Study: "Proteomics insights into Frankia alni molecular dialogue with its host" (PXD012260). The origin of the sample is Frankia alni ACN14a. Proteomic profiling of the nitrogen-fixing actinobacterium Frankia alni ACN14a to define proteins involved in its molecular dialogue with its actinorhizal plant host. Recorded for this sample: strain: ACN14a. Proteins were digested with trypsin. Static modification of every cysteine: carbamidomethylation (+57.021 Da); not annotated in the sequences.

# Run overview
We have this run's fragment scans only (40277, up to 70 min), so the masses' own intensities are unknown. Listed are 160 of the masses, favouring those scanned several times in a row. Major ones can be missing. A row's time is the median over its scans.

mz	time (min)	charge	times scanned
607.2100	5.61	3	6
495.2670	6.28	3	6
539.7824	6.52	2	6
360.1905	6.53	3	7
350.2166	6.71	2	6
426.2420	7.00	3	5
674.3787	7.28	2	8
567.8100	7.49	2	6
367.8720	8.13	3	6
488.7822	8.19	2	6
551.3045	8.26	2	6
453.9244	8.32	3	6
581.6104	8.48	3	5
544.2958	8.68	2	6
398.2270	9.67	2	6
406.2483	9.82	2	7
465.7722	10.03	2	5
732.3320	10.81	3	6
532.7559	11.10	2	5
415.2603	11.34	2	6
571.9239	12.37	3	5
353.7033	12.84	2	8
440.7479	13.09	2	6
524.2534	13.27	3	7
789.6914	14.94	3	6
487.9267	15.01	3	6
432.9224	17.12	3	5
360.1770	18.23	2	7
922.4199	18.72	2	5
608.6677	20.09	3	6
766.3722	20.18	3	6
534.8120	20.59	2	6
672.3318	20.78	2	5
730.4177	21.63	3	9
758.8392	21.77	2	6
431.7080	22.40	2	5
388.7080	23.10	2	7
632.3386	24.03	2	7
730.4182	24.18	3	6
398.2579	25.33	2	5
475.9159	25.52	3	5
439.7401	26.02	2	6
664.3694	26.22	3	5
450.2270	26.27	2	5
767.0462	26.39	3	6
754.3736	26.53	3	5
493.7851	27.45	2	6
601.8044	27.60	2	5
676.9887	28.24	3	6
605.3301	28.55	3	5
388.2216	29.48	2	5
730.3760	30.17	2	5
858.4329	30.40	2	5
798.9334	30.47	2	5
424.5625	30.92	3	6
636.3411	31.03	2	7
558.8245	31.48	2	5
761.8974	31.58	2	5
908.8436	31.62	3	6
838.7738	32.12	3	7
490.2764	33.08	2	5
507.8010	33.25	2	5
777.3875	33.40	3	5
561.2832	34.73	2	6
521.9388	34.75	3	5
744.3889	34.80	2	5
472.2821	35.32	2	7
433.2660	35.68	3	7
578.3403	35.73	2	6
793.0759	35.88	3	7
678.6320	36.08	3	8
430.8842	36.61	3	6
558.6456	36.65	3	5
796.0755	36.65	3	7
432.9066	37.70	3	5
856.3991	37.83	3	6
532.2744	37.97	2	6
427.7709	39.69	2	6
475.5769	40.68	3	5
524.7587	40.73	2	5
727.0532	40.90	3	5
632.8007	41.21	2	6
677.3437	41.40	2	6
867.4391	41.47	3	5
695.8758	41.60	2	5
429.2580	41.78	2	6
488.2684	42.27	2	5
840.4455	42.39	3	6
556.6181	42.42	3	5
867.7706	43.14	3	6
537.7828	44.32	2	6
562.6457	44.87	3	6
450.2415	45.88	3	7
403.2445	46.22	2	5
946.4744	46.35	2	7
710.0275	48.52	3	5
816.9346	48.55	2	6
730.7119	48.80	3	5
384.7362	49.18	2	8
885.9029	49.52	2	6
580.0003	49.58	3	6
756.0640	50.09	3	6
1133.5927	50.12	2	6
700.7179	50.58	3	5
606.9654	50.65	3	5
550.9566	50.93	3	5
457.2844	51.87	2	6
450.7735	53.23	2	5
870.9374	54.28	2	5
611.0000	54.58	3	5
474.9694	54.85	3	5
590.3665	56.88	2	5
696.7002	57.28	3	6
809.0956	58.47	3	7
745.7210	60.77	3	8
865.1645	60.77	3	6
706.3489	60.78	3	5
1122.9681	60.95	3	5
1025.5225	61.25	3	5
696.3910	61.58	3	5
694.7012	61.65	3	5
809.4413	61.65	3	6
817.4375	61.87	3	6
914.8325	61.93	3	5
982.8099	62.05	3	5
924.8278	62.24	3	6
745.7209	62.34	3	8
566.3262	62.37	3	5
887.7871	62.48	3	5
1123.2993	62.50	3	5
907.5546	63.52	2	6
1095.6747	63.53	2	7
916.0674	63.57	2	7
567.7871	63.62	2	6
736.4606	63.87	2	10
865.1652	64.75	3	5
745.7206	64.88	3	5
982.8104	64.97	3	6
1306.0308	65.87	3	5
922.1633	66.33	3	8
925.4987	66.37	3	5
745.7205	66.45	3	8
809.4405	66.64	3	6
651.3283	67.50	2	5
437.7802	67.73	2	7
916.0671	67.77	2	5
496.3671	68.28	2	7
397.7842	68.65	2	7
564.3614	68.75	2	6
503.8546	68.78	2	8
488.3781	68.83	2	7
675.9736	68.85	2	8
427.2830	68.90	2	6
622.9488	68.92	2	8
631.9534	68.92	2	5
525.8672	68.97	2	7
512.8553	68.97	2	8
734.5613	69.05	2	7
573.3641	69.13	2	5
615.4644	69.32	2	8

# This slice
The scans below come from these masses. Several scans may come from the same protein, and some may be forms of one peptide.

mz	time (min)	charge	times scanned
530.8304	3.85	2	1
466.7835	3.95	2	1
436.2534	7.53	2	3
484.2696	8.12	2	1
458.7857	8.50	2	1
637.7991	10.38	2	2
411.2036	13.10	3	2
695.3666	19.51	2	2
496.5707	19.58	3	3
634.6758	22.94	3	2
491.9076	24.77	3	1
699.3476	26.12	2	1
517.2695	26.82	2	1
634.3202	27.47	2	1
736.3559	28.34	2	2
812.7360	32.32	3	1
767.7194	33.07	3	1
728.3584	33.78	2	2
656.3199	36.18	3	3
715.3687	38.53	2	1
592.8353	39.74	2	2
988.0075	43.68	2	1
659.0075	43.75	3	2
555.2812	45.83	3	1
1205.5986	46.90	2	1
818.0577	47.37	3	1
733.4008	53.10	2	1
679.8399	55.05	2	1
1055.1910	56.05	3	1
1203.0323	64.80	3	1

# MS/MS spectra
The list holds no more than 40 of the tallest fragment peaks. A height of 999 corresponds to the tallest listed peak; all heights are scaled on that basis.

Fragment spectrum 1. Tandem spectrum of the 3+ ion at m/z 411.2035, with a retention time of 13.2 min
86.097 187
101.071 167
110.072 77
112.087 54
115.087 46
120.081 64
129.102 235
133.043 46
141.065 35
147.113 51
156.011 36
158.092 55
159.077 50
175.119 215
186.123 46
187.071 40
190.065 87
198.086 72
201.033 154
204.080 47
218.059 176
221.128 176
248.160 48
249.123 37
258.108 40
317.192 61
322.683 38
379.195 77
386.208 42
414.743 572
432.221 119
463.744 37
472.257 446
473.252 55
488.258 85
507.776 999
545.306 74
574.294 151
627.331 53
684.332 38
Explained peaks:
175.119 → y1 +R
488.258 → y5
322.683 → y6^2+ +R
414.743 → y8^2+ +AL
472.257 → y9^2+ +D
507.776 → y10^2+ +A
218.059 → b2 +GC
158.092 → y1-17
627.331 → y6-17
463.744 → y9-17^2+
190.065 → a2
159.077 → internal AD-28
187.071 → internal AD
258.108 → internal ADA
86.097 → Imm-L/I
101.071 → Imm-Q
112.087 → Imm-R-17
133.043 → Imm-C(cam)
Rank 1: GCADALRGQGAR
Certainty: 99%
Alternative assignments: none

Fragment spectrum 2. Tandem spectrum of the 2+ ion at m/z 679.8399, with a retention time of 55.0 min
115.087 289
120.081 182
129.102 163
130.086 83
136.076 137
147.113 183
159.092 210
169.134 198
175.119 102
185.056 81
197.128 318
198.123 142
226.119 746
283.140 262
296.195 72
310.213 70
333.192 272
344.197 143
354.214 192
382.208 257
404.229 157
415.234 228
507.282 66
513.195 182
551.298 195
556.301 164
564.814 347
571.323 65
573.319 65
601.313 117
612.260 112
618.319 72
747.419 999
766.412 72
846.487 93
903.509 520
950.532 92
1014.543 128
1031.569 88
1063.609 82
Explained peaks:
147.113 → y1 +K
333.192 → y2 +W
404.229 → y3 +A
551.298 → y4 +F
747.419 → y6 +PV
846.487 → y7 +V
903.509 → y8 +G
1031.569 → y9 +Q
564.814 → y10^2+ +P
513.195 → b5
612.260 → b6 +V
129.102 → y1-18
130.086 → y1-17
415.234 → y7-17^2+
1014.543 → y9-17
556.301 → y10-17^2+
169.134 → internal VP-28
197.128 → internal VP
198.123 → internal PQ-28
226.119 → internal PQ
283.140 → internal PQG
296.195 → internal VPV
344.197 → internal PVF
382.208 → internal PQGV
601.313 → internal PVFAW
120.081 → Imm-F
159.092 → Imm-W
Rank 1: DDPQGVPVFAWK
Certainty: 99%
Alternative assignments: none

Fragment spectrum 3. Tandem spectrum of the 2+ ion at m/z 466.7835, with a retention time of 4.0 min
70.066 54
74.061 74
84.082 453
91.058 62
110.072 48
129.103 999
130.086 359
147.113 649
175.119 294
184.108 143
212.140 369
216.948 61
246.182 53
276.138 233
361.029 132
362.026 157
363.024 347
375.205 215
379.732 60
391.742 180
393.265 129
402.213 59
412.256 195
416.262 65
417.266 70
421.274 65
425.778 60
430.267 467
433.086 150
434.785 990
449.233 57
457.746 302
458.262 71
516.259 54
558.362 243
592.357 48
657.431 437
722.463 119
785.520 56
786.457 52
Explained peaks:
147.113 → y1 +K
246.182 → y2 +V
430.267 → y4 +PS
558.362 → y5 +K
657.431 → y6 +V
785.520 → y7 +K
393.265 → y7^2+
276.138 → b2 +M[Oxidation]K
375.205 → b3 +V
786.457 → b7
129.103 → y1-18
130.086 → y1-17
412.256 → y4-18
212.140 → b2-64
434.785 → parent-64^2+
70.066 → Imm-P
84.082 → Imm-K-17
Rank 1: M[Oxidation]KVKPSVK
Certainty: 99%
Alternative assignments: none

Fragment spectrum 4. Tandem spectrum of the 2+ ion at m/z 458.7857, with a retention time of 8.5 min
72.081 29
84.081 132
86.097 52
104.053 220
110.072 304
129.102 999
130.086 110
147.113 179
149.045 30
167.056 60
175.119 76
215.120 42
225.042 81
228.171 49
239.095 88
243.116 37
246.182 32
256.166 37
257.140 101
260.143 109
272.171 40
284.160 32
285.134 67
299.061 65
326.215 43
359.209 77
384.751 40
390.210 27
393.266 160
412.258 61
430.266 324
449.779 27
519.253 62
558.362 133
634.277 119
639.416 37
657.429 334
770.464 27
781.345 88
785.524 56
Compared with scan 3, the neutral mass is about 16.00 Da lighter. Shared peaks include scan 3's y1, y2, y4, y5, y6, y7 and y7^2+. Moved by the same mass: that scan's b2 to 260.143, b3 to 359.209, b7 to 770.464.
Explained peaks:
147.113 → y1 +K
246.182 → y2 +V
430.266 → y4 +PS
558.362 → y5 +K
657.429 → y6 +V
785.524 → y7 +K
393.266 → y7^2+
260.143 → b2 +MK
359.209 → b3 +V
770.464 → b7
129.102 → y1-18
130.086 → y1-17
228.171 → y2-18
412.258 → y4-18
639.416 → y6-18
384.751 → y7-17^2+
243.116 → b2-17
449.779 → parent-18^2+
284.160 → internal PSV
72.081 → Imm-V
84.081 → Imm-K-17
104.053 → Imm-M
Rank 1: MKVKPSVK
Certainty: 99%
Alternative assignments: none
Further peaks fit a co-eluting peptide: HFDEASGR, 2+, precursor 459.71. Ions: y1 175.119, b2 285.134, y4 390.210, y5 519.253, y6 634.277, y7 781.345

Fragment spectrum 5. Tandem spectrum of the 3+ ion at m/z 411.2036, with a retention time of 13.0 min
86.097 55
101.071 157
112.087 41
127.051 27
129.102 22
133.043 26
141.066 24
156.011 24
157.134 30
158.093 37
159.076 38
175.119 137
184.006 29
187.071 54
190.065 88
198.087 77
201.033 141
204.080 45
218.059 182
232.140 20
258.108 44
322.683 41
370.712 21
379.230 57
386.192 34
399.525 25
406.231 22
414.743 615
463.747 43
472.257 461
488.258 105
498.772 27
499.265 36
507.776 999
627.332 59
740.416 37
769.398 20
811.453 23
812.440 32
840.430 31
Same precursor as scan 1 and at about the same time. The peaks in common include that scan's b2, y1, y5, y6^2+, y8^2+, y9^2+ and y10^2+.
Explained peaks:
175.119 → y1 +R
488.258 → y5
322.683 → y6^2+ +R
414.743 → y8^2+ +AL
472.257 → y9^2+ +D
507.776 → y10^2+ +A
218.059 → b2 +GC
158.093 → y1-17
627.332 → y6-17
740.416 → y7-17
370.712 → y7-17^2+
811.453 → y8-17
406.231 → y8-17^2+
463.747 → y9-17^2+
498.772 → y10-18^2+
499.265 → y10-17^2+
190.065 → a2
159.076 → internal AD-28
187.071 → internal AD
258.108 → internal ADA
86.097 → Imm-L/I
101.071 → Imm-Q
112.087 → Imm-R-17
133.043 → Imm-C(cam)
Rank 1: GCADALRGQGAR
Certainty: 99%
Alternative assignments: none

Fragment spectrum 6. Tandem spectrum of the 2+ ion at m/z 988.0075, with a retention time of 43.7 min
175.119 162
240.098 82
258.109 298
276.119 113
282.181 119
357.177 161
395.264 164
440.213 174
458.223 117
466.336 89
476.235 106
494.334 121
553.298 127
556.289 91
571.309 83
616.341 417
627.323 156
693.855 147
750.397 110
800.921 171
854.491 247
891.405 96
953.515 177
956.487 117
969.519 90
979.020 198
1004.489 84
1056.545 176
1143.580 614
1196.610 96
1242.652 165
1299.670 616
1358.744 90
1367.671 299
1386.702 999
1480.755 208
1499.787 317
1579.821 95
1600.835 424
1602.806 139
Explained peaks:
175.119 → y1 +R
556.289 → y4 +AFY
627.323 → y5 +A
854.491 → y7 +KV
969.519 → y8 +D
1056.545 → y9 +S
1143.580 → y10 +S
1242.652 → y11 +V
1299.670 → y12 +G
1386.702 → y13 +S
693.855 → y13^2+
1499.787 → y14 +L
750.397 → y14^2+
1600.835 → y15 +T
800.921 → y15^2+
276.119 → b3 +SST
476.235 → b5 +VT
258.109 → b3-18
357.177 → b4-18
458.223 → b5-18
571.309 → b6-18
Rank 1: SSTVTLSGVSSDKVAAFYR
Certainty: 99%
Alternative assignments: none

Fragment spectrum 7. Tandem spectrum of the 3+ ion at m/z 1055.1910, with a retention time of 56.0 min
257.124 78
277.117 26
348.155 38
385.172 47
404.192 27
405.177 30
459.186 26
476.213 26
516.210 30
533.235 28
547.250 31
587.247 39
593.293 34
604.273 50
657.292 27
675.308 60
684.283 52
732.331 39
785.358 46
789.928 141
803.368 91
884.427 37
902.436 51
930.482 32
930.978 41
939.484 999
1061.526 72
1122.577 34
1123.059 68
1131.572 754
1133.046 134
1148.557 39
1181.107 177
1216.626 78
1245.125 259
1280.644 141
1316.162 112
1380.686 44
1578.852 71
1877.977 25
Explained peaks:
1578.852 → y13
789.928 → y13^2+
1877.977 → y16 +PSD
939.484 → y16^2+
1131.572 → y20^2+
1181.107 → y21^2+ +V
1216.626 → y22^2+ +A
1245.125 → y23^2+ +G
1280.644 → y24^2+ +A
1316.162 → y25^2+ +A
1380.686 → y26^2+ +E
257.124 → b3 +GAQ
404.192 → b4 +F
533.235 → b5 +E
604.273 → b6 +A
675.308 → b7 +A
732.331 → b8 +G
803.368 → b9 +A
902.436 → b10 +V
930.482 → y16-18^2+
930.978 → y16-17^2+
1123.059 → y20-17^2+
516.210 → b5-17
587.247 → b6-17
657.292 → b7-18
785.358 → b9-18
884.427 → b10-18
277.117 → internal FE
348.155 → internal FEA
385.172 → internal PATD
405.177 → internal QFE
476.213 → internal AQFE
Rank 1: GAQFEAAGAVPATDPSDSEEYAIVLETLRR
Certainty: 90%
Alternative assignments: none

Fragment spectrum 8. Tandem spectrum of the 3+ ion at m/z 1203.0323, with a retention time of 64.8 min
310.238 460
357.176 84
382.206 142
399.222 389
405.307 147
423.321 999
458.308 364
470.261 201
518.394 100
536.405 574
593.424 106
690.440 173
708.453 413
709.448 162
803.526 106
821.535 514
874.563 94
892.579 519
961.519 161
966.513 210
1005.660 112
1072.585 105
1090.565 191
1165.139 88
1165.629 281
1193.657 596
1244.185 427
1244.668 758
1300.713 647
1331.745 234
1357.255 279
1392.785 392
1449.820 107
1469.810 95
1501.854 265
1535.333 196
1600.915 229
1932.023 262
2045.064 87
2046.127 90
Explained peaks: none made
Rank 1: unknown

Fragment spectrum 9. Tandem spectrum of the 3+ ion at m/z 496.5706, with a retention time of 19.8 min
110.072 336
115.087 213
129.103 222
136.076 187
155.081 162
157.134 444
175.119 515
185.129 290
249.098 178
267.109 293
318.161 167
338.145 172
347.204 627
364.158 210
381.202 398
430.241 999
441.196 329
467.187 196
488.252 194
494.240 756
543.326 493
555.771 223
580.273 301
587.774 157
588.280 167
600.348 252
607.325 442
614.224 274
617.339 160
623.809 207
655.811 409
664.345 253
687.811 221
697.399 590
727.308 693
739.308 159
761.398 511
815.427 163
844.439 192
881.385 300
Explained peaks:
175.119 → y1 +R
347.204 → y3 +AT
494.240 → y4 +M[Oxidation]
607.325 → y5 +L
664.345 → y6 +G
761.398 → y7 +P
381.202 → y7^2+
587.774 → y10^2+ +HEM[Oxidation]
687.811 → y12^2+ +AE
185.129 → b2 +LA
580.273 → b5 +EHE
727.308 → b6 +M[Oxidation]
364.158 → b6^2+
881.385 → b8 +PG
441.196 → b8^2+
430.241 → y4-64
543.326 → y5-64
600.348 → y6-64
697.399 → y7-64
844.439 → y8-64
555.771 → y10-64^2+
655.811 → y12-64^2+
157.134 → a2
155.081 → internal PG
249.098 → internal EH-18
267.109 → internal EH
338.145 → internal AEH
467.187 → internal AEHE
110.072 → Imm-H
588.280 → y10^2+ isotope
Rank 1: LAEHEM[Oxidation]PGLM[Oxidation]ATR
Certainty: 99%
Alternative assignments: none

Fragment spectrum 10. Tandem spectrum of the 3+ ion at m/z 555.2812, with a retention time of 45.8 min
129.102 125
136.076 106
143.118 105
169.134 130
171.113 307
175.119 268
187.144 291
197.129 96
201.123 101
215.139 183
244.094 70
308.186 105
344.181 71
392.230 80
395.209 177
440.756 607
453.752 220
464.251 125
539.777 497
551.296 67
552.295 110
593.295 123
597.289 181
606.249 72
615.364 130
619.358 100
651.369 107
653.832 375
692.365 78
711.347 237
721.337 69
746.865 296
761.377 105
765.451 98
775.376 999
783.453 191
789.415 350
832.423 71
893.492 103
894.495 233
Explained peaks:
464.251 → y4
593.295 → y5 +E
692.365 → y6 +V
789.415 → y7 +P
395.209 → y7^2+
606.249 → b5
129.102 → y1-18
832.423 → parent^2+
136.076 → Imm-Y
Rank 1: QQADYIGVPVEGPYK
Certainty: 90%
Alternative assignments: LGADIDGDRMPFTVR with an M+1 precursor (5%)

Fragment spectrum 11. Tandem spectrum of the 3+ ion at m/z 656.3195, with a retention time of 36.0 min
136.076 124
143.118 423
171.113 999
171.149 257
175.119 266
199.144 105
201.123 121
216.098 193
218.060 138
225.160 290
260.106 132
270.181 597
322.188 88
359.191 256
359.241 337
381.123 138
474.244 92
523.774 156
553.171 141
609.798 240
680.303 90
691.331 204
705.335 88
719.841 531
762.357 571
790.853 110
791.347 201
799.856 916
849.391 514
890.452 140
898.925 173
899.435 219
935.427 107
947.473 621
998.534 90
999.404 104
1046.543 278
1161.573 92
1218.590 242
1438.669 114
Explained peaks:
175.119 → y1 +R
359.241 → y3 +AL
705.335 → y6 +CAD
762.357 → y7 +G
890.452 → y8 +K
947.473 → y9 +G
474.244 → y9^2+
1046.543 → y10 +V
523.774 → y10^2+
1161.573 → y11 +D
1218.590 → y12 +G
609.798 → y12^2+
691.331 → y13^2+ +Y
1438.669 → y14 +G
719.841 → y14^2+
799.856 → y15^2+ +C
849.391 → y16^2+ +V
898.925 → y17^2+ +V
171.113 → b2 +VA
270.181 → b3 +V
790.853 → y15-18^2+
791.347 → y15-17^2+
143.118 → a2
171.149 → internal VV-28
199.144 → internal VV
218.060 → internal CG
260.106 → internal VC
381.123 → internal CGY
136.076 → Imm-Y
Rank 1: VAVVCGYGDVGKGCADALR
Certainty: 99%
Alternative assignments: none

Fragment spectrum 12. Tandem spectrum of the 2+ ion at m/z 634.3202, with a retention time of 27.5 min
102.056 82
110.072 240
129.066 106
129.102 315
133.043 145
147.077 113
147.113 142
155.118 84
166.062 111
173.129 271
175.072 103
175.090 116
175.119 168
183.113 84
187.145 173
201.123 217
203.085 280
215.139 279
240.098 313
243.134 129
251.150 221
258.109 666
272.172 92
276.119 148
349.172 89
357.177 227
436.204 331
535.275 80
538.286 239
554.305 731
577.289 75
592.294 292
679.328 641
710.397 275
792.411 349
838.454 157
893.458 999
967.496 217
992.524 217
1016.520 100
Relative to scan 6, this peptide measures about 707.37 Da lighter. Shared peaks include that scan's b3. Moved by the same mass: that scan's y7 to 147.113 (y1 here), y9 to 349.172 (y3 here), y10 to 436.204 (y4 here), y11 to 535.275 (y5 here), y12 to 592.294 (y6 here).
Explained peaks:
147.113 → y1 +K
349.172 → y3 +SD
436.204 → y4 +S
535.275 → y5 +V
592.294 → y6 +G
679.328 → y7 +S
792.411 → y8 +L
893.458 → y9 +T
992.524 → y10 +V
175.072 → b2 +SS
276.119 → b3 +T
129.102 → y1-18
538.286 → y11-18^2+
258.109 → b3-18
357.177 → b4-18
147.077 → a2
173.129 → internal TV-28
183.113 → internal TV-18
187.145 → internal TL-28
201.123 → internal TV
215.139 → internal TL
Rank 1: SSTVTLSGVSSDK
Certainty: 99%
Alternative assignments: none
Further peaks fit a co-eluting peptide: AMVEQGVPAGPGR, 2+, precursor 634.82. Ions: y1 175.119, b2 203.085, y6 554.305, y8 710.397, y9 838.454, y10 967.496

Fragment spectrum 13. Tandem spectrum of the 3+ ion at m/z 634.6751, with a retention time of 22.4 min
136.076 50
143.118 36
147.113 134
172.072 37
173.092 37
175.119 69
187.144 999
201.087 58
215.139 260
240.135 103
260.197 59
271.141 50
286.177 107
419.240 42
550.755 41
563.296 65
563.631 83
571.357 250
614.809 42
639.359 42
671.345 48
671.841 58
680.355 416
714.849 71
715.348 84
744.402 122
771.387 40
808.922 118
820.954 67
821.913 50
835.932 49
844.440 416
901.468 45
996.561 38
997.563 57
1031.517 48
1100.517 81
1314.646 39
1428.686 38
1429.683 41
Explained peaks:
147.113 → y1 +K
260.197 → y2 +I
680.355 → y12^2+
744.402 → y13^2+ +K
808.922 → y14^2+ +E
844.440 → y15^2+ +A
563.296 → y15^3+
215.139 → b2 +TI
286.177 → b3 +A
821.913 → b15^2+
1031.517 → y9-18
671.345 → y12-18^2+
671.841 → y12-17^2+
835.932 → y15-17^2+
187.144 → a2
173.092 → internal TA
201.087 → internal AE
563.631 → y15^3+ isotope
Rank 1: TIAEKPGRW[Oxidation]TETAANIK
Certainty: 35%
Alternative assignments: none

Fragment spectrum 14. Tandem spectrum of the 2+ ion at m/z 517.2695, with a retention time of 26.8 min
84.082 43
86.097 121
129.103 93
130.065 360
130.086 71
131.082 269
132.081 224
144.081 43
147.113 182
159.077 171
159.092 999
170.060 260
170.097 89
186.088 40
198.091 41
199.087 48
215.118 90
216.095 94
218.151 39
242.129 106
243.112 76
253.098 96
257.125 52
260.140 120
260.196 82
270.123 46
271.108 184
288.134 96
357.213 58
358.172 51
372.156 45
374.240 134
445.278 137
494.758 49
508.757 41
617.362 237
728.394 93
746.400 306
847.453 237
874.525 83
Explained peaks:
147.113 → y1 +K
260.196 → y2 +I
374.240 → y3 +N
445.278 → y4 +A
617.362 → y6 +TA
746.400 → y7 +E
847.453 → y8 +T
288.134 → b2 +WT
129.103 → y1-18
130.086 → y1-17
357.213 → y3-17
728.394 → y7-18
270.123 → b2-18
260.140 → a2
508.757 → parent-17^2+
186.088 → internal AN
257.125 → internal AAN
358.172 → internal TAAN
84.082 → Imm-K-17
86.097 → Imm-L/I
159.092 → Imm-W
Rank 1: WTETAANIK
Certainty: 99%
Alternative assignments: none

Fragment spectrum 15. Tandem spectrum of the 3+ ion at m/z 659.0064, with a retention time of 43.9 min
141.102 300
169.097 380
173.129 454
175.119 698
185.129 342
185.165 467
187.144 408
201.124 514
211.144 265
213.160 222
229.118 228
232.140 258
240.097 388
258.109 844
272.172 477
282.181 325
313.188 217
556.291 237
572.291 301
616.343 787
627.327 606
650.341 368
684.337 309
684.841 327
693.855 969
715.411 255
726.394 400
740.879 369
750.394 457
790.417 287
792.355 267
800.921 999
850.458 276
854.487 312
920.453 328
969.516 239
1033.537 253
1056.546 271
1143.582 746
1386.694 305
The same neutral mass as scan 6, in a different charge state and at about the same time. Shared peaks include that scan's y7, y8, y9, y10, y13, y13^2+, y14^2+ and y15^2+.
Explained peaks:
175.119 → y1 +R
556.291 → y4 +AFY
627.327 → y5 +A
726.394 → y6 +V
854.487 → y7 +K
969.516 → y8 +D
1056.546 → y9 +S
1143.582 → y10 +S
572.291 → y10^2+
650.341 → y12^2+ +GV
1386.694 → y13 +S
693.855 → y13^2+
750.394 → y14^2+ +L
800.921 → y15^2+ +T
850.458 → y16^2+ +V
684.841 → y13-18^2+
258.109 → b3-18
173.129 → internal TV-28
201.124 → internal TV
Rank 1: SSTVTLSGVSSDKVAAFYR
Certainty: 99%
Alternative assignments: none

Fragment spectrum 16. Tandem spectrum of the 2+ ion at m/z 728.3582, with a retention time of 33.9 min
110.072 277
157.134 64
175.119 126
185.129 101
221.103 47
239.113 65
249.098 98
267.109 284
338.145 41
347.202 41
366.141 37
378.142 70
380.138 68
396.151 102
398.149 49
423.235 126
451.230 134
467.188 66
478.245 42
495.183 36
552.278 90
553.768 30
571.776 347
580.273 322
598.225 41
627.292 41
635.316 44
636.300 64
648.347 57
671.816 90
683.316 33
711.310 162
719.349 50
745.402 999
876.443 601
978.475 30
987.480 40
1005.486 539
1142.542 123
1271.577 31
Compared with scan 9, the neutral mass is about 31.99 Da lighter. Recurring here: that scan's b2, b5, y1 and y3. Shifted by that mass, divided by the ion's charge: that scan's y10^2+ to 571.776, y12^2+ to 671.816.
Explained peaks:
175.119 → y1 +R
347.202 → y3 +AT
478.245 → y4 +M
648.347 → y6 +GL
745.402 → y7 +P
876.443 → y8 +M
1005.486 → y9 +E
1142.542 → y10 +H
571.776 → y10^2+
1271.577 → y11 +E
636.300 → y11^2+
671.816 → y12^2+ +A
185.129 → b2 +LA
451.230 → b4 +EH
580.273 → b5 +E
711.310 → b6 +M
978.475 → b9 +PGL
987.480 → y9-18
627.292 → y11-18^2+
157.134 → a2
423.235 → a4
552.278 → a5
683.316 → a6
719.349 → parent-18^2+
239.113 → internal EH-28
249.098 → internal EH-18
267.109 → internal EH
338.145 → internal AEH
378.142 → internal EHE-18
380.138 → internal HEM-18
396.151 → internal EHE
398.149 → internal HEM
467.188 → internal AEHE
110.072 → Imm-H
Rank 1: LAEHEMPGLMATR
Certainty: 99%
Alternative assignments: none

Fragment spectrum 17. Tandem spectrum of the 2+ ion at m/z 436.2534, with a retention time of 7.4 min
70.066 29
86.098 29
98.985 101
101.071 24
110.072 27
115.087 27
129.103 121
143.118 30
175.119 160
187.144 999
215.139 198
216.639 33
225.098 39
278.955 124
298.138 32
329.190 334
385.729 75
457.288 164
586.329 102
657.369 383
Explained peaks:
175.119 → y1 +R
329.190 → y3 +PG
457.288 → y4 +K
586.329 → y5 +E
657.369 → y6 +A
385.729 → y7^2+ +I
215.139 → b2 +TI
187.144 → a2
70.066 → Imm-P
86.098 → Imm-L/I
Rank 1: TIAEKPGR
Certainty: 99%
Alternative assignments: none

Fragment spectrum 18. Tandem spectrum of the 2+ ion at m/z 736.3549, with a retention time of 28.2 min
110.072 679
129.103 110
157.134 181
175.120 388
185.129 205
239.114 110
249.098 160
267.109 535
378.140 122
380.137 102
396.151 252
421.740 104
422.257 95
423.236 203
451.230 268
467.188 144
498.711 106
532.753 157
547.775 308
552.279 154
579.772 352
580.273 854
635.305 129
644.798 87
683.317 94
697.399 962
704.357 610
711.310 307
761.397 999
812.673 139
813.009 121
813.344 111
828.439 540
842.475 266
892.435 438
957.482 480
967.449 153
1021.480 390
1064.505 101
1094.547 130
Relative to scan 9, this peptide measures about 15.99 Da lighter. The peaks in common include that scan's b2, b5, y1 and y7. Shifted by that mass, divided by the ion's charge: that scan's b6 to 711.310, y10^2+ to 579.772.
Explained peaks:
175.120 → y1 +R
761.397 → y7
892.435 → y8 +M
1021.480 → y9 +E
579.772 → y10^2+ +H
185.129 → b2 +LA
451.230 → b4 +EH
580.273 → b5 +E
711.310 → b6 +M
697.399 → y7-64
828.439 → y8-64
957.482 → y9-64
1094.547 → y10-64
547.775 → y10-64^2+
157.134 → a2
423.236 → a4
552.279 → a5
683.317 → a6
704.357 → parent-64^2+
239.114 → internal EH-28
249.098 → internal EH-18
267.109 → internal EH
378.140 → internal EHE-18
396.151 → internal EHE
467.188 → internal AEHE
110.072 → Imm-H
Rank 1: LAEHEMPGLM[Oxidation]ATR
Certainty: 99%
Alternative assignments: none

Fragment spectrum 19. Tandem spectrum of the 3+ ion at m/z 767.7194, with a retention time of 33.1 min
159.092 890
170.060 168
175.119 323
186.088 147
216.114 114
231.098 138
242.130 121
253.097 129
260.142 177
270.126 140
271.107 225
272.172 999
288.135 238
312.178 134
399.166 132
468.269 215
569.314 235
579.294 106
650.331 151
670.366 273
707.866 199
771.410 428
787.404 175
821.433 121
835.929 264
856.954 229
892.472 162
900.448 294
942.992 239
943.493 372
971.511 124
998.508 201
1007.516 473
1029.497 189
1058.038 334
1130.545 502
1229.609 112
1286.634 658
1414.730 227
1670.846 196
Explained peaks:
175.119 → y1 +R
312.178 → y2 +H
468.269 → y4 +GV
569.314 → y5 +T
670.366 → y6 +T
771.410 → y7 +T
900.448 → y8 +E
1029.497 → y9 +E
1130.545 → y10 +T
1229.609 → y11 +V
1286.634 → y12 +G
1414.730 → y13 +K
707.866 → y13^2+
821.433 → y15^2+ +NI
856.954 → y16^2+ +A
892.472 → y17^2+ +A
942.992 → y18^2+ +T
1007.516 → y19^2+ +E
1058.038 → y20^2+ +T
288.135 → b2 +WT
270.126 → b2-18
399.166 → b3-18
260.142 → a2
186.088 → internal AN
231.098 → internal TE
159.092 → Imm-W
943.493 → y18^2+ isotope
Rank 1: WTETAANIKGVTEETTTGVHR
Certainty: 99%
Alternative assignments: none

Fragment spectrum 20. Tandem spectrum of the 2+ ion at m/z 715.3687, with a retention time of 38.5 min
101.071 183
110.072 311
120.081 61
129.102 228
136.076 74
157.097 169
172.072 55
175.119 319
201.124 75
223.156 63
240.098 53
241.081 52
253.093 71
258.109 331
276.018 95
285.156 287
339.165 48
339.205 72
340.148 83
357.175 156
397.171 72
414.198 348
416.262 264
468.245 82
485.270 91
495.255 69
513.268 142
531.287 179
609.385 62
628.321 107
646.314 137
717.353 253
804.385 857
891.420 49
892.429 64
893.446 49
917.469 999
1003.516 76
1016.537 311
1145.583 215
Explained peaks:
175.119 → y1 +R
416.262 → y4 +AAV
531.287 → y5 +D
646.314 → y6 +D
717.353 → y7 +A
804.385 → y8 +S
917.469 → y9 +I
1016.537 → y10 +V
1145.583 → y11 +E
157.097 → b2 +GV
285.156 → b3 +Q
414.198 → b4 +E
513.268 → b5 +V
628.321 → y12-18^2+
397.171 → b4-17
495.255 → b5-18
129.102 → a2
485.270 → a5
201.124 → internal IS
240.098 → internal QE-18
258.109 → internal QE
339.165 → internal VQE-18
357.175 → internal VQE
101.071 → Imm-Q
Rank 1: GVQEVISADDAAVR
Certainty: 99%
Alternative assignments: none

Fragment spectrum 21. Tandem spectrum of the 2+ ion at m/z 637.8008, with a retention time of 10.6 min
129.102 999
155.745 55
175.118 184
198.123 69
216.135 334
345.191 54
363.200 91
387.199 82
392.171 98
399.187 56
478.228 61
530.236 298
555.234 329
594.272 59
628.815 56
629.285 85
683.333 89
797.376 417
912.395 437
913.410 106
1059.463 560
Explained peaks:
175.118 → y1 +R
392.171 → y3 +GC
555.234 → y4 +Y
683.333 → y5 +K
797.376 → y6 +N
399.187 → y6^2+
912.395 → y7 +D
1059.463 → y8 +F
530.236 → y8^2+
216.135 → b2 +SK
363.200 → b3 +F
478.228 → b4 +D
198.123 → b2-18
345.191 → b3-18
629.285 → parent-17^2+
Rank 1: SKFDNKYGCR
Certainty: 99%
Alternative assignments: none

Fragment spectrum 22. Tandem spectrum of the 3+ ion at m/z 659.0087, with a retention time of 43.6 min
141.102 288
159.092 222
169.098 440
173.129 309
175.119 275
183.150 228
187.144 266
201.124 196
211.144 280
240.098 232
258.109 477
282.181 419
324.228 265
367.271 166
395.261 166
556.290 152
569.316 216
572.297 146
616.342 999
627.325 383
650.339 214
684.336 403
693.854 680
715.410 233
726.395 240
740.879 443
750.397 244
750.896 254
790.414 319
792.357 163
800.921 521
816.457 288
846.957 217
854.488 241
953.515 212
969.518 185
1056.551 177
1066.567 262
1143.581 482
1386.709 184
The same neutral mass as scan 6, in a different charge state and at about the same time. The peaks in common include that scan's y7, y8, y9, y10, y13, y13^2+, y14^2+ and y15^2+.
Explained peaks:
175.119 → y1 +R
556.290 → y4 +AFY
627.325 → y5 +A
726.395 → y6 +V
854.488 → y7 +K
969.518 → y8 +D
1056.551 → y9 +S
1143.581 → y10 +S
572.297 → y10^2+
650.339 → y12^2+ +GV
1386.709 → y13 +S
693.854 → y13^2+
750.397 → y14^2+ +L
800.921 → y15^2+ +T
258.109 → b3-18
750.896 → y14^2+ isotope
Rank 1: SSTVTLSGVSSDKVAAFYR
Certainty: 99%
Alternative assignments: none

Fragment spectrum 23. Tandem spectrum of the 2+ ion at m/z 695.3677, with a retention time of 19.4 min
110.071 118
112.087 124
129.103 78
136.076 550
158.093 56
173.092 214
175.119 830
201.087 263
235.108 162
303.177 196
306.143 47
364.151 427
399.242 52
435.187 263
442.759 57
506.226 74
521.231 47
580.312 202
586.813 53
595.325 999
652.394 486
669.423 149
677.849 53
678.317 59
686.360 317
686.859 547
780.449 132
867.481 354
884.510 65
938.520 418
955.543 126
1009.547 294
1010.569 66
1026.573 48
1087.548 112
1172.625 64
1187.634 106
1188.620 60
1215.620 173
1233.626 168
Explained peaks:
175.119 → y1 +R
303.177 → y3 +GA
669.423 → y6 +PLR
399.242 → y7^2+ +Q
884.510 → y8 +S
442.759 → y8^2+
955.543 → y9 +A
1026.573 → y10 +A
595.325 → y11^2+ +Y
201.087 → b2 +AE
364.151 → b3 +Y
435.187 → b4 +A
506.226 → b5 +A
1087.548 → b10
1215.620 → b12 +GA
158.093 → y1-17
652.394 → y6-17
780.449 → y7-17
867.481 → y8-17
938.520 → y9-17
1009.547 → y10-17
1172.625 → y11-17
586.813 → y11-17^2+
173.092 → a2
686.360 → parent-18^2+
686.859 → parent-17^2+
235.108 → internal YA
306.143 → internal YAA
112.087 → Imm-R-17
136.076 → Imm-Y
Rank 1: AEYAASQPLRGAR
Certainty: 99%
Alternative assignments: none

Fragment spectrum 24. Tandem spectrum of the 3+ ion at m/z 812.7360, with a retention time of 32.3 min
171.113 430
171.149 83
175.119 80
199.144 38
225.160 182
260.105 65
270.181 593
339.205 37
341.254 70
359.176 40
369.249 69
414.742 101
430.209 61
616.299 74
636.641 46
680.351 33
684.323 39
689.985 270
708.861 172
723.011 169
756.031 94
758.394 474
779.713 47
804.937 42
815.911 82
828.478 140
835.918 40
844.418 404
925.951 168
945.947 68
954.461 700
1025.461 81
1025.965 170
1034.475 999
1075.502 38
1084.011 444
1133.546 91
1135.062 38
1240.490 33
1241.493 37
Relative to scan 11, this peptide measures about 469.25 Da heavier. Shared peaks include that scan's b2, b3 and y1. Shifted by that mass, divided by the ion's charge: that scan's y3 to 828.478 (y8 here), y9^2+ to 708.861 (y14^2+ here), y10^2+ to 758.394 (y15^2+ here), y12^2+ to 844.418 (y17^2+ here), y13^2+ to 925.951 (y18^2+ here).
Explained peaks:
175.119 → y1 +R
828.478 → y8
414.742 → y8^2+
616.299 → y12^2+
680.351 → y13^2+ +K
708.861 → y14^2+ +G
758.394 → y15^2+ +V
815.911 → y16^2+ +D
844.418 → y17^2+ +G
925.951 → y18^2+ +Y
954.461 → y19^2+ +G
1034.475 → y20^2+ +C
1084.011 → y21^2+ +V
723.011 → y21^3+
1133.546 → y22^2+ +V
756.031 → y22^3+
779.713 → y23^3+ +A
171.113 → b2 +VA
270.181 → b3 +V
369.249 → b4 +V
945.947 → y19-17^2+
1025.965 → y20-17^2+
1075.502 → y21-17^2+
341.254 → a4
171.149 → internal VV-28
199.144 → internal VV
260.105 → internal VC
359.176 → internal VVC
430.209 → internal AVVC
Rank 1: VAVVCGYGDVGKGCADALRGQGAR
Certainty: 99%
Alternative assignments: none

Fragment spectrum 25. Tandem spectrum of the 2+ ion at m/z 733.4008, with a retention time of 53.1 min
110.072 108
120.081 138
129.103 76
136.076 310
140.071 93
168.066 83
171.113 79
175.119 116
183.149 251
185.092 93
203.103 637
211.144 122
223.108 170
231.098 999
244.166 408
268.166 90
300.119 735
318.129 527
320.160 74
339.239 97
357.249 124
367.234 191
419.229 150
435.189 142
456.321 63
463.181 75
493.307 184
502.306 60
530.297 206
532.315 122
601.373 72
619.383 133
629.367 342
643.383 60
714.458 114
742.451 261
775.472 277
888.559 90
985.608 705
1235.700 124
Explained peaks:
244.166 → y2 +PK
357.249 → y3 +L
456.321 → y4 +V
619.383 → y5 +Y
775.472 → y7 +GV
888.559 → y8 +I
985.608 → y9 +P
493.307 → y9^2+
1235.700 → y11 +SY
231.098 → b2 +TE
318.129 → b3 +S
129.103 → y1-18
339.239 → y3-18
300.119 → b3-18
463.181 → b4-18
203.103 → a2
171.113 → internal IG
183.149 → internal PI-28
211.144 → internal PI
268.166 → internal PIG
320.160 → internal GVY
367.234 → internal PIGV
419.229 → internal GVYV
530.297 → internal PIGVY
629.367 → internal PIGVYV
136.076 → Imm-Y
Rank 1: TESYPIGVYVLPK
Certainty: 99%
Alternative assignments: none

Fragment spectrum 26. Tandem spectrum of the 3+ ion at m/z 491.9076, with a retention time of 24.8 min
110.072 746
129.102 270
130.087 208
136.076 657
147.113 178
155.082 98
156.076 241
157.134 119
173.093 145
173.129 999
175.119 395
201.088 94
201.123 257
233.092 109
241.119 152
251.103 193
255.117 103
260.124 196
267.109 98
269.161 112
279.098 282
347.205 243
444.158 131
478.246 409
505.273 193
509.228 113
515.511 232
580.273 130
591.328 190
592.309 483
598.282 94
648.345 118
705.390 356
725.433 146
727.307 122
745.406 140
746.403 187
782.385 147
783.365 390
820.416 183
Explained peaks:
175.119 → y1 +R
347.205 → y3 +AT
478.246 → y4 +M
591.328 → y5 +L
648.345 → y6 +G
745.406 → y7 +P
580.273 → b5
727.307 → b6 +M[Oxidation]
157.134 → a2
110.072 → Imm-H
746.403 → y7 isotope
Rank 1: LAEHEM[Oxidation]PGLMATR with an M+2 precursor
Certainty: 99%
Alternative assignments: none

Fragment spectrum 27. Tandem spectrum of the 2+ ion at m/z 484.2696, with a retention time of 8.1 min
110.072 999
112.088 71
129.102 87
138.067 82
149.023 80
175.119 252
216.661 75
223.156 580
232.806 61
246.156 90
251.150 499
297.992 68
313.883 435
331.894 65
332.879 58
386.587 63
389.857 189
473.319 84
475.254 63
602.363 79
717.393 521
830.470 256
Explained peaks:
175.119 → y1 +R
246.156 → y2 +A
473.319 → y4 +KV
602.363 → y5 +E
717.393 → y6 +D
830.470 → y7 +L
251.150 → b2 +HL
223.156 → a2
110.072 → Imm-H
112.088 → Imm-R-17
Rank 1: HLDEKVAR
Certainty: 99%
Alternative assignments: none

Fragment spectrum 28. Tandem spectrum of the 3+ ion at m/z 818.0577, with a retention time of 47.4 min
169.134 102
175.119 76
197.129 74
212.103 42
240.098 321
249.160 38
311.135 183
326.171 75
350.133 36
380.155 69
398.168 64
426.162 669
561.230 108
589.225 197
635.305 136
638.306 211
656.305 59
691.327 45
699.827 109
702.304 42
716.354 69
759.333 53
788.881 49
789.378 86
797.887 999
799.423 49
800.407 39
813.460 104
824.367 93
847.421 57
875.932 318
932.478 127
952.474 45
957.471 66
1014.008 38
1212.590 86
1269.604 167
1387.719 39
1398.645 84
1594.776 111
Explained peaks:
638.306 → y4
824.367 → y6 +AD
952.474 → y7 +K
1212.590 → y9 +PY
1269.604 → y10 +G
635.305 → y10^2+
1398.645 → y11 +E
699.827 → y11^2+
1594.776 → y13 +PV
797.887 → y13^2+
847.421 → y14^2+ +V
875.932 → y15^2+ +G
932.478 → y16^2+ +I
1014.008 → y17^2+ +Y
240.098 → b2 +[Gln->pyro-Glu]-QQ
311.135 → b3 +A
426.162 → b4 +D
589.225 → b5 +Y
702.304 → b6 +I
759.333 → b7 +G
788.881 → y13-18^2+
789.378 → y13-17^2+
212.103 → a2
398.168 → a4
561.230 → a5
169.134 → internal VP-28
197.129 → internal VP
326.171 → internal PVE
350.133 → internal ADY
Rank 1: [Gln->pyro-Glu]-QQADYIGVPVEGPYKADHYRY
Certainty: 99%
Alternative assignments: none

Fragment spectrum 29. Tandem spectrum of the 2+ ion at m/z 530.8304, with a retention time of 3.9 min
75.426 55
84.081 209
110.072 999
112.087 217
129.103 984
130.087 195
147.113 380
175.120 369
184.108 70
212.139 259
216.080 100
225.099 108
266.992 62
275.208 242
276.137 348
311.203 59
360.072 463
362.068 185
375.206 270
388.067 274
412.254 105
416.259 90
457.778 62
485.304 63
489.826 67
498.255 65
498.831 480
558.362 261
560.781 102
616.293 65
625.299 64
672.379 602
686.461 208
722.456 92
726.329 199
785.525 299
Relative to scan 3, this peptide measures about 128.09 Da heavier. The peaks in common include that scan's b2, b3 and y1. Moved by the same mass: that scan's y4 to 558.362 (y5 here), y5 to 686.461 (y6 here), y6 to 785.525 (y7 here).
Explained peaks:
147.113 → y1 +K
275.208 → y2 +K
558.362 → y5 +PSV
686.461 → y6 +K
785.525 → y7 +V
276.137 → b2 +M[Oxidation]K
375.206 → b3 +V
457.778 → b8^2+
129.103 → y1-18
130.087 → y1-17
212.139 → b2-64
722.456 → b7-64
498.831 → parent-64^2+
412.254 → internal VKPS
84.081 → Imm-K-17
Rank 1: M[Oxidation]KVKPSVKK
Certainty: 99%
Alternative assignments: none

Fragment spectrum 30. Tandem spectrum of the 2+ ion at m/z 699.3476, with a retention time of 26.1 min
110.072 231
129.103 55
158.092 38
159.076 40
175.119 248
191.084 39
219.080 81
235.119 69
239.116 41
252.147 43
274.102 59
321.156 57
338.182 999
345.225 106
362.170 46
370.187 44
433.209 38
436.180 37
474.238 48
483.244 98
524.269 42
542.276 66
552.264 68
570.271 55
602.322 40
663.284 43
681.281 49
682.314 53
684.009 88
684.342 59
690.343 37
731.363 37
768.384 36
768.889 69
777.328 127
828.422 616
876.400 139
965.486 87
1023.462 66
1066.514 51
Explained peaks:
175.119 → y1 +R
345.225 → y3 +AV
602.322 → y6 +AAD
731.363 → y7 +E
828.422 → y8 +P
965.486 → y9 +H
483.244 → y9^2+
219.080 → b2 +SM
433.209 → b4 +LT
570.271 → b5 +H
158.092 → y1-17
474.238 → y9-18^2+
552.264 → b5-18
191.084 → a2
542.276 → a5
690.343 → parent-18^2+
235.119 → internal HP
239.116 → internal TH
110.072 → Imm-H
Rank 1: SMLTHPEAADAVR
Certainty: 99%
Alternative assignments: none

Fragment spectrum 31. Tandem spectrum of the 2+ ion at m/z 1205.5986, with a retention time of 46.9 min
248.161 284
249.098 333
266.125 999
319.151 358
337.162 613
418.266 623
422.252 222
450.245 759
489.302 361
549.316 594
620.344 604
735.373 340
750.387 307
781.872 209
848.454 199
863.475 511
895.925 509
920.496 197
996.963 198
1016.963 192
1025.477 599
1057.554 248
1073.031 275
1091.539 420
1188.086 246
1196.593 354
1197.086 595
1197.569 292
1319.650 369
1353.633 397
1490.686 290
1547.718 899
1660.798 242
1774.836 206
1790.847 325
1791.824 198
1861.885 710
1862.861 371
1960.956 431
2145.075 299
Explained peaks:
248.161 → y2 +TK
418.266 → y4 +GL
489.302 → y5 +A
620.344 → y6 +M
735.373 → y7 +D
848.454 → y8 +I
1091.539 → y10 +NE
1353.633 → y12 +FD
1490.686 → y13 +H
1547.718 → y14 +G
1660.798 → y15 +I
1774.836 → y16 +N
1861.885 → y17 +S
1960.956 → y18 +V
2145.075 → y20 +AI
1073.031 → y20^2+
266.125 → b2 +HQ
337.162 → b3 +A
450.245 → b4 +I
549.316 → b5 +V
750.387 → b7 +SN
863.475 → b8 +I
920.496 → b9 +G
1057.554 → b10 +H
1319.650 → b12 +FD
781.872 → b14^2+ +NE
1790.847 → b16 +ID
895.925 → b16^2+
996.963 → b18^2+ +MA
1025.477 → b19^2+ +G
249.098 → b2-17
319.151 → b3-18
1016.963 → b19-17^2+
422.252 → a4
1196.593 → parent-18^2+
1197.086 → parent-17^2+
Rank 1: HQAIVSNIGHFDNEIDMAGLTK
Certainty: 99%
Alternative assignments: none

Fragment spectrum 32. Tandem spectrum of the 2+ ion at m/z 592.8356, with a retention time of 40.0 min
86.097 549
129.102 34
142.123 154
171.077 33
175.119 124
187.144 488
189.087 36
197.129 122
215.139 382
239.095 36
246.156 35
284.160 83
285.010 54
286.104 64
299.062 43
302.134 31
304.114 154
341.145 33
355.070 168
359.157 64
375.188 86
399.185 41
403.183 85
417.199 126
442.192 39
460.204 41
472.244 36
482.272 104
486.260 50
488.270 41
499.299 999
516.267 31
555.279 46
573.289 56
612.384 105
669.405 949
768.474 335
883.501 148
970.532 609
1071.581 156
Explained peaks:
175.119 → y1 +R
246.156 → y2 +A
499.299 → y5 +PGV
612.384 → y6 +I
669.405 → y7 +G
768.474 → y8 +V
883.501 → y9 +D
970.532 → y10 +S
1071.581 → y11 +T
215.139 → b2 +IT
417.199 → b4 +SD
516.267 → b5 +V
573.289 → b6 +G
482.272 → y5-17
197.129 → b2-18
284.160 → b3-18
399.185 → b4-18
555.279 → b6-18
187.144 → a2
488.270 → a5
171.077 → internal TS-18
189.087 → internal TS
286.104 → internal TSD-18
302.134 → internal SDV
304.114 → internal TSD
359.157 → internal SDVG
403.183 → internal TSDV
86.097 → Imm-L/I
Rank 1: ITSDVGIPGVAR
Certainty: 99%
Alternative assignments: none

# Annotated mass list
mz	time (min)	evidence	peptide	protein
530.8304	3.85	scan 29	M[Oxidation]KVKPSVKK	rpmJ
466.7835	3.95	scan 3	M[Oxidation]KVKPSVK	rpmJ
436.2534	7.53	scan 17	TIAEKPGR	ahcY
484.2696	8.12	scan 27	HLDEKVAR	ahcY
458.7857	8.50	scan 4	MKVKPSVK	rpmJ
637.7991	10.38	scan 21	SKFDNKYGCR	ahcY
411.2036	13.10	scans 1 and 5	GCADALRGQGAR	ahcY
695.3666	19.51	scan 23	AEYAASQPLRGAR	ahcY
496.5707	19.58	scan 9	LAEHEM[Oxidation]PGLM[Oxidation]ATR	ahcY
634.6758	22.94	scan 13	TIAEKPGRW[Oxidation]TETAANIK (only a guess)	ahcY, if the peptide is right
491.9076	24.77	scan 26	LAEHEM[Oxidation]PGLMATR with an M+2 precursor	ahcY
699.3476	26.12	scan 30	SMLTHPEAADAVR	TetR-family transcriptional regulator (Q0RT08)
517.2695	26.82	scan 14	WTETAANIK	ahcY
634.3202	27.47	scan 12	SSTVTLSGVSSDK	Uncharacterized protein (Q0RCL0)
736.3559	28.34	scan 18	LAEHEMPGLM[Oxidation]ATR	ahcY
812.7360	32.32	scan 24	VAVVCGYGDVGKGCADALRGQGAR	ahcY
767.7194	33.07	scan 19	WTETAANIKGVTEETTTGVHR	ahcY
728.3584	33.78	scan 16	LAEHEMPGLMATR	ahcY
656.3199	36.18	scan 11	VAVVCGYGDVGKGCADALR	ahcY
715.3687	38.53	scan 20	GVQEVISADDAAVR	TetR-family transcriptional regulator (Q0RT08)
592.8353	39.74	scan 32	ITSDVGIPGVAR	Uncharacterized protein (Q0RCL0)
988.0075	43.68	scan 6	SSTVTLSGVSSDKVAAFYR	Uncharacterized protein (Q0RCL0)
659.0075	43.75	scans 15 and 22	SSTVTLSGVSSDKVAAFYR	Uncharacterized protein (Q0RCL0)
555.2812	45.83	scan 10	QQADYIGVPVEGPYK	ahcY
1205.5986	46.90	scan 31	HQAIVSNIGHFDNEIDMAGLTK	ahcY
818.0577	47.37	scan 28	[Gln->pyro-Glu]-QQADYIGVPVEGPYKADHYRY	ahcY
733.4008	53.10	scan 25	TESYPIGVYVLPK	ahcY
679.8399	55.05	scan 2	DDPQGVPVFAWK	ahcY
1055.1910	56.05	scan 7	GAQFEAAGAVPATDPSDSEEYAIVLETLRR	ahcY
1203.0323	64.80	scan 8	unknown	-

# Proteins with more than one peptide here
- Scans 1, 2, 5, 7, 9, 10, 11, 14, 16, 17, 18, 19, 21, 23, 24, 25, 26, 27, 28 and 31: 16 peptides of Adenosylhomocysteinase (ahcY, Q0RAY6). These scans cover residues 11-36, 88-99, 139-197, 221-230, 249-272, 326-347, 411-431 and 447-467 of its 467 residues. Scan 13 may belong here too.
- Scans 3, 4 and 29: 2 peptides of Large ribosomal subunit protein bL36 (rpmJ, Q0RRP7). These scans cover residues 1-9 of its 37 residues.
- Scans 6, 12, 15, 22 and 32: 3 peptides of Uncharacterized protein (FRAAL6191, Q0RCL0). These scans cover residues 128-146 and 156-167 of its 198 residues.
- Scans 20 and 30: 2 peptides of TetR-family transcriptional regulator (FRAAL0621, Q0RT08). These scans cover residues 126-138 and 147-160 of its 209 residues.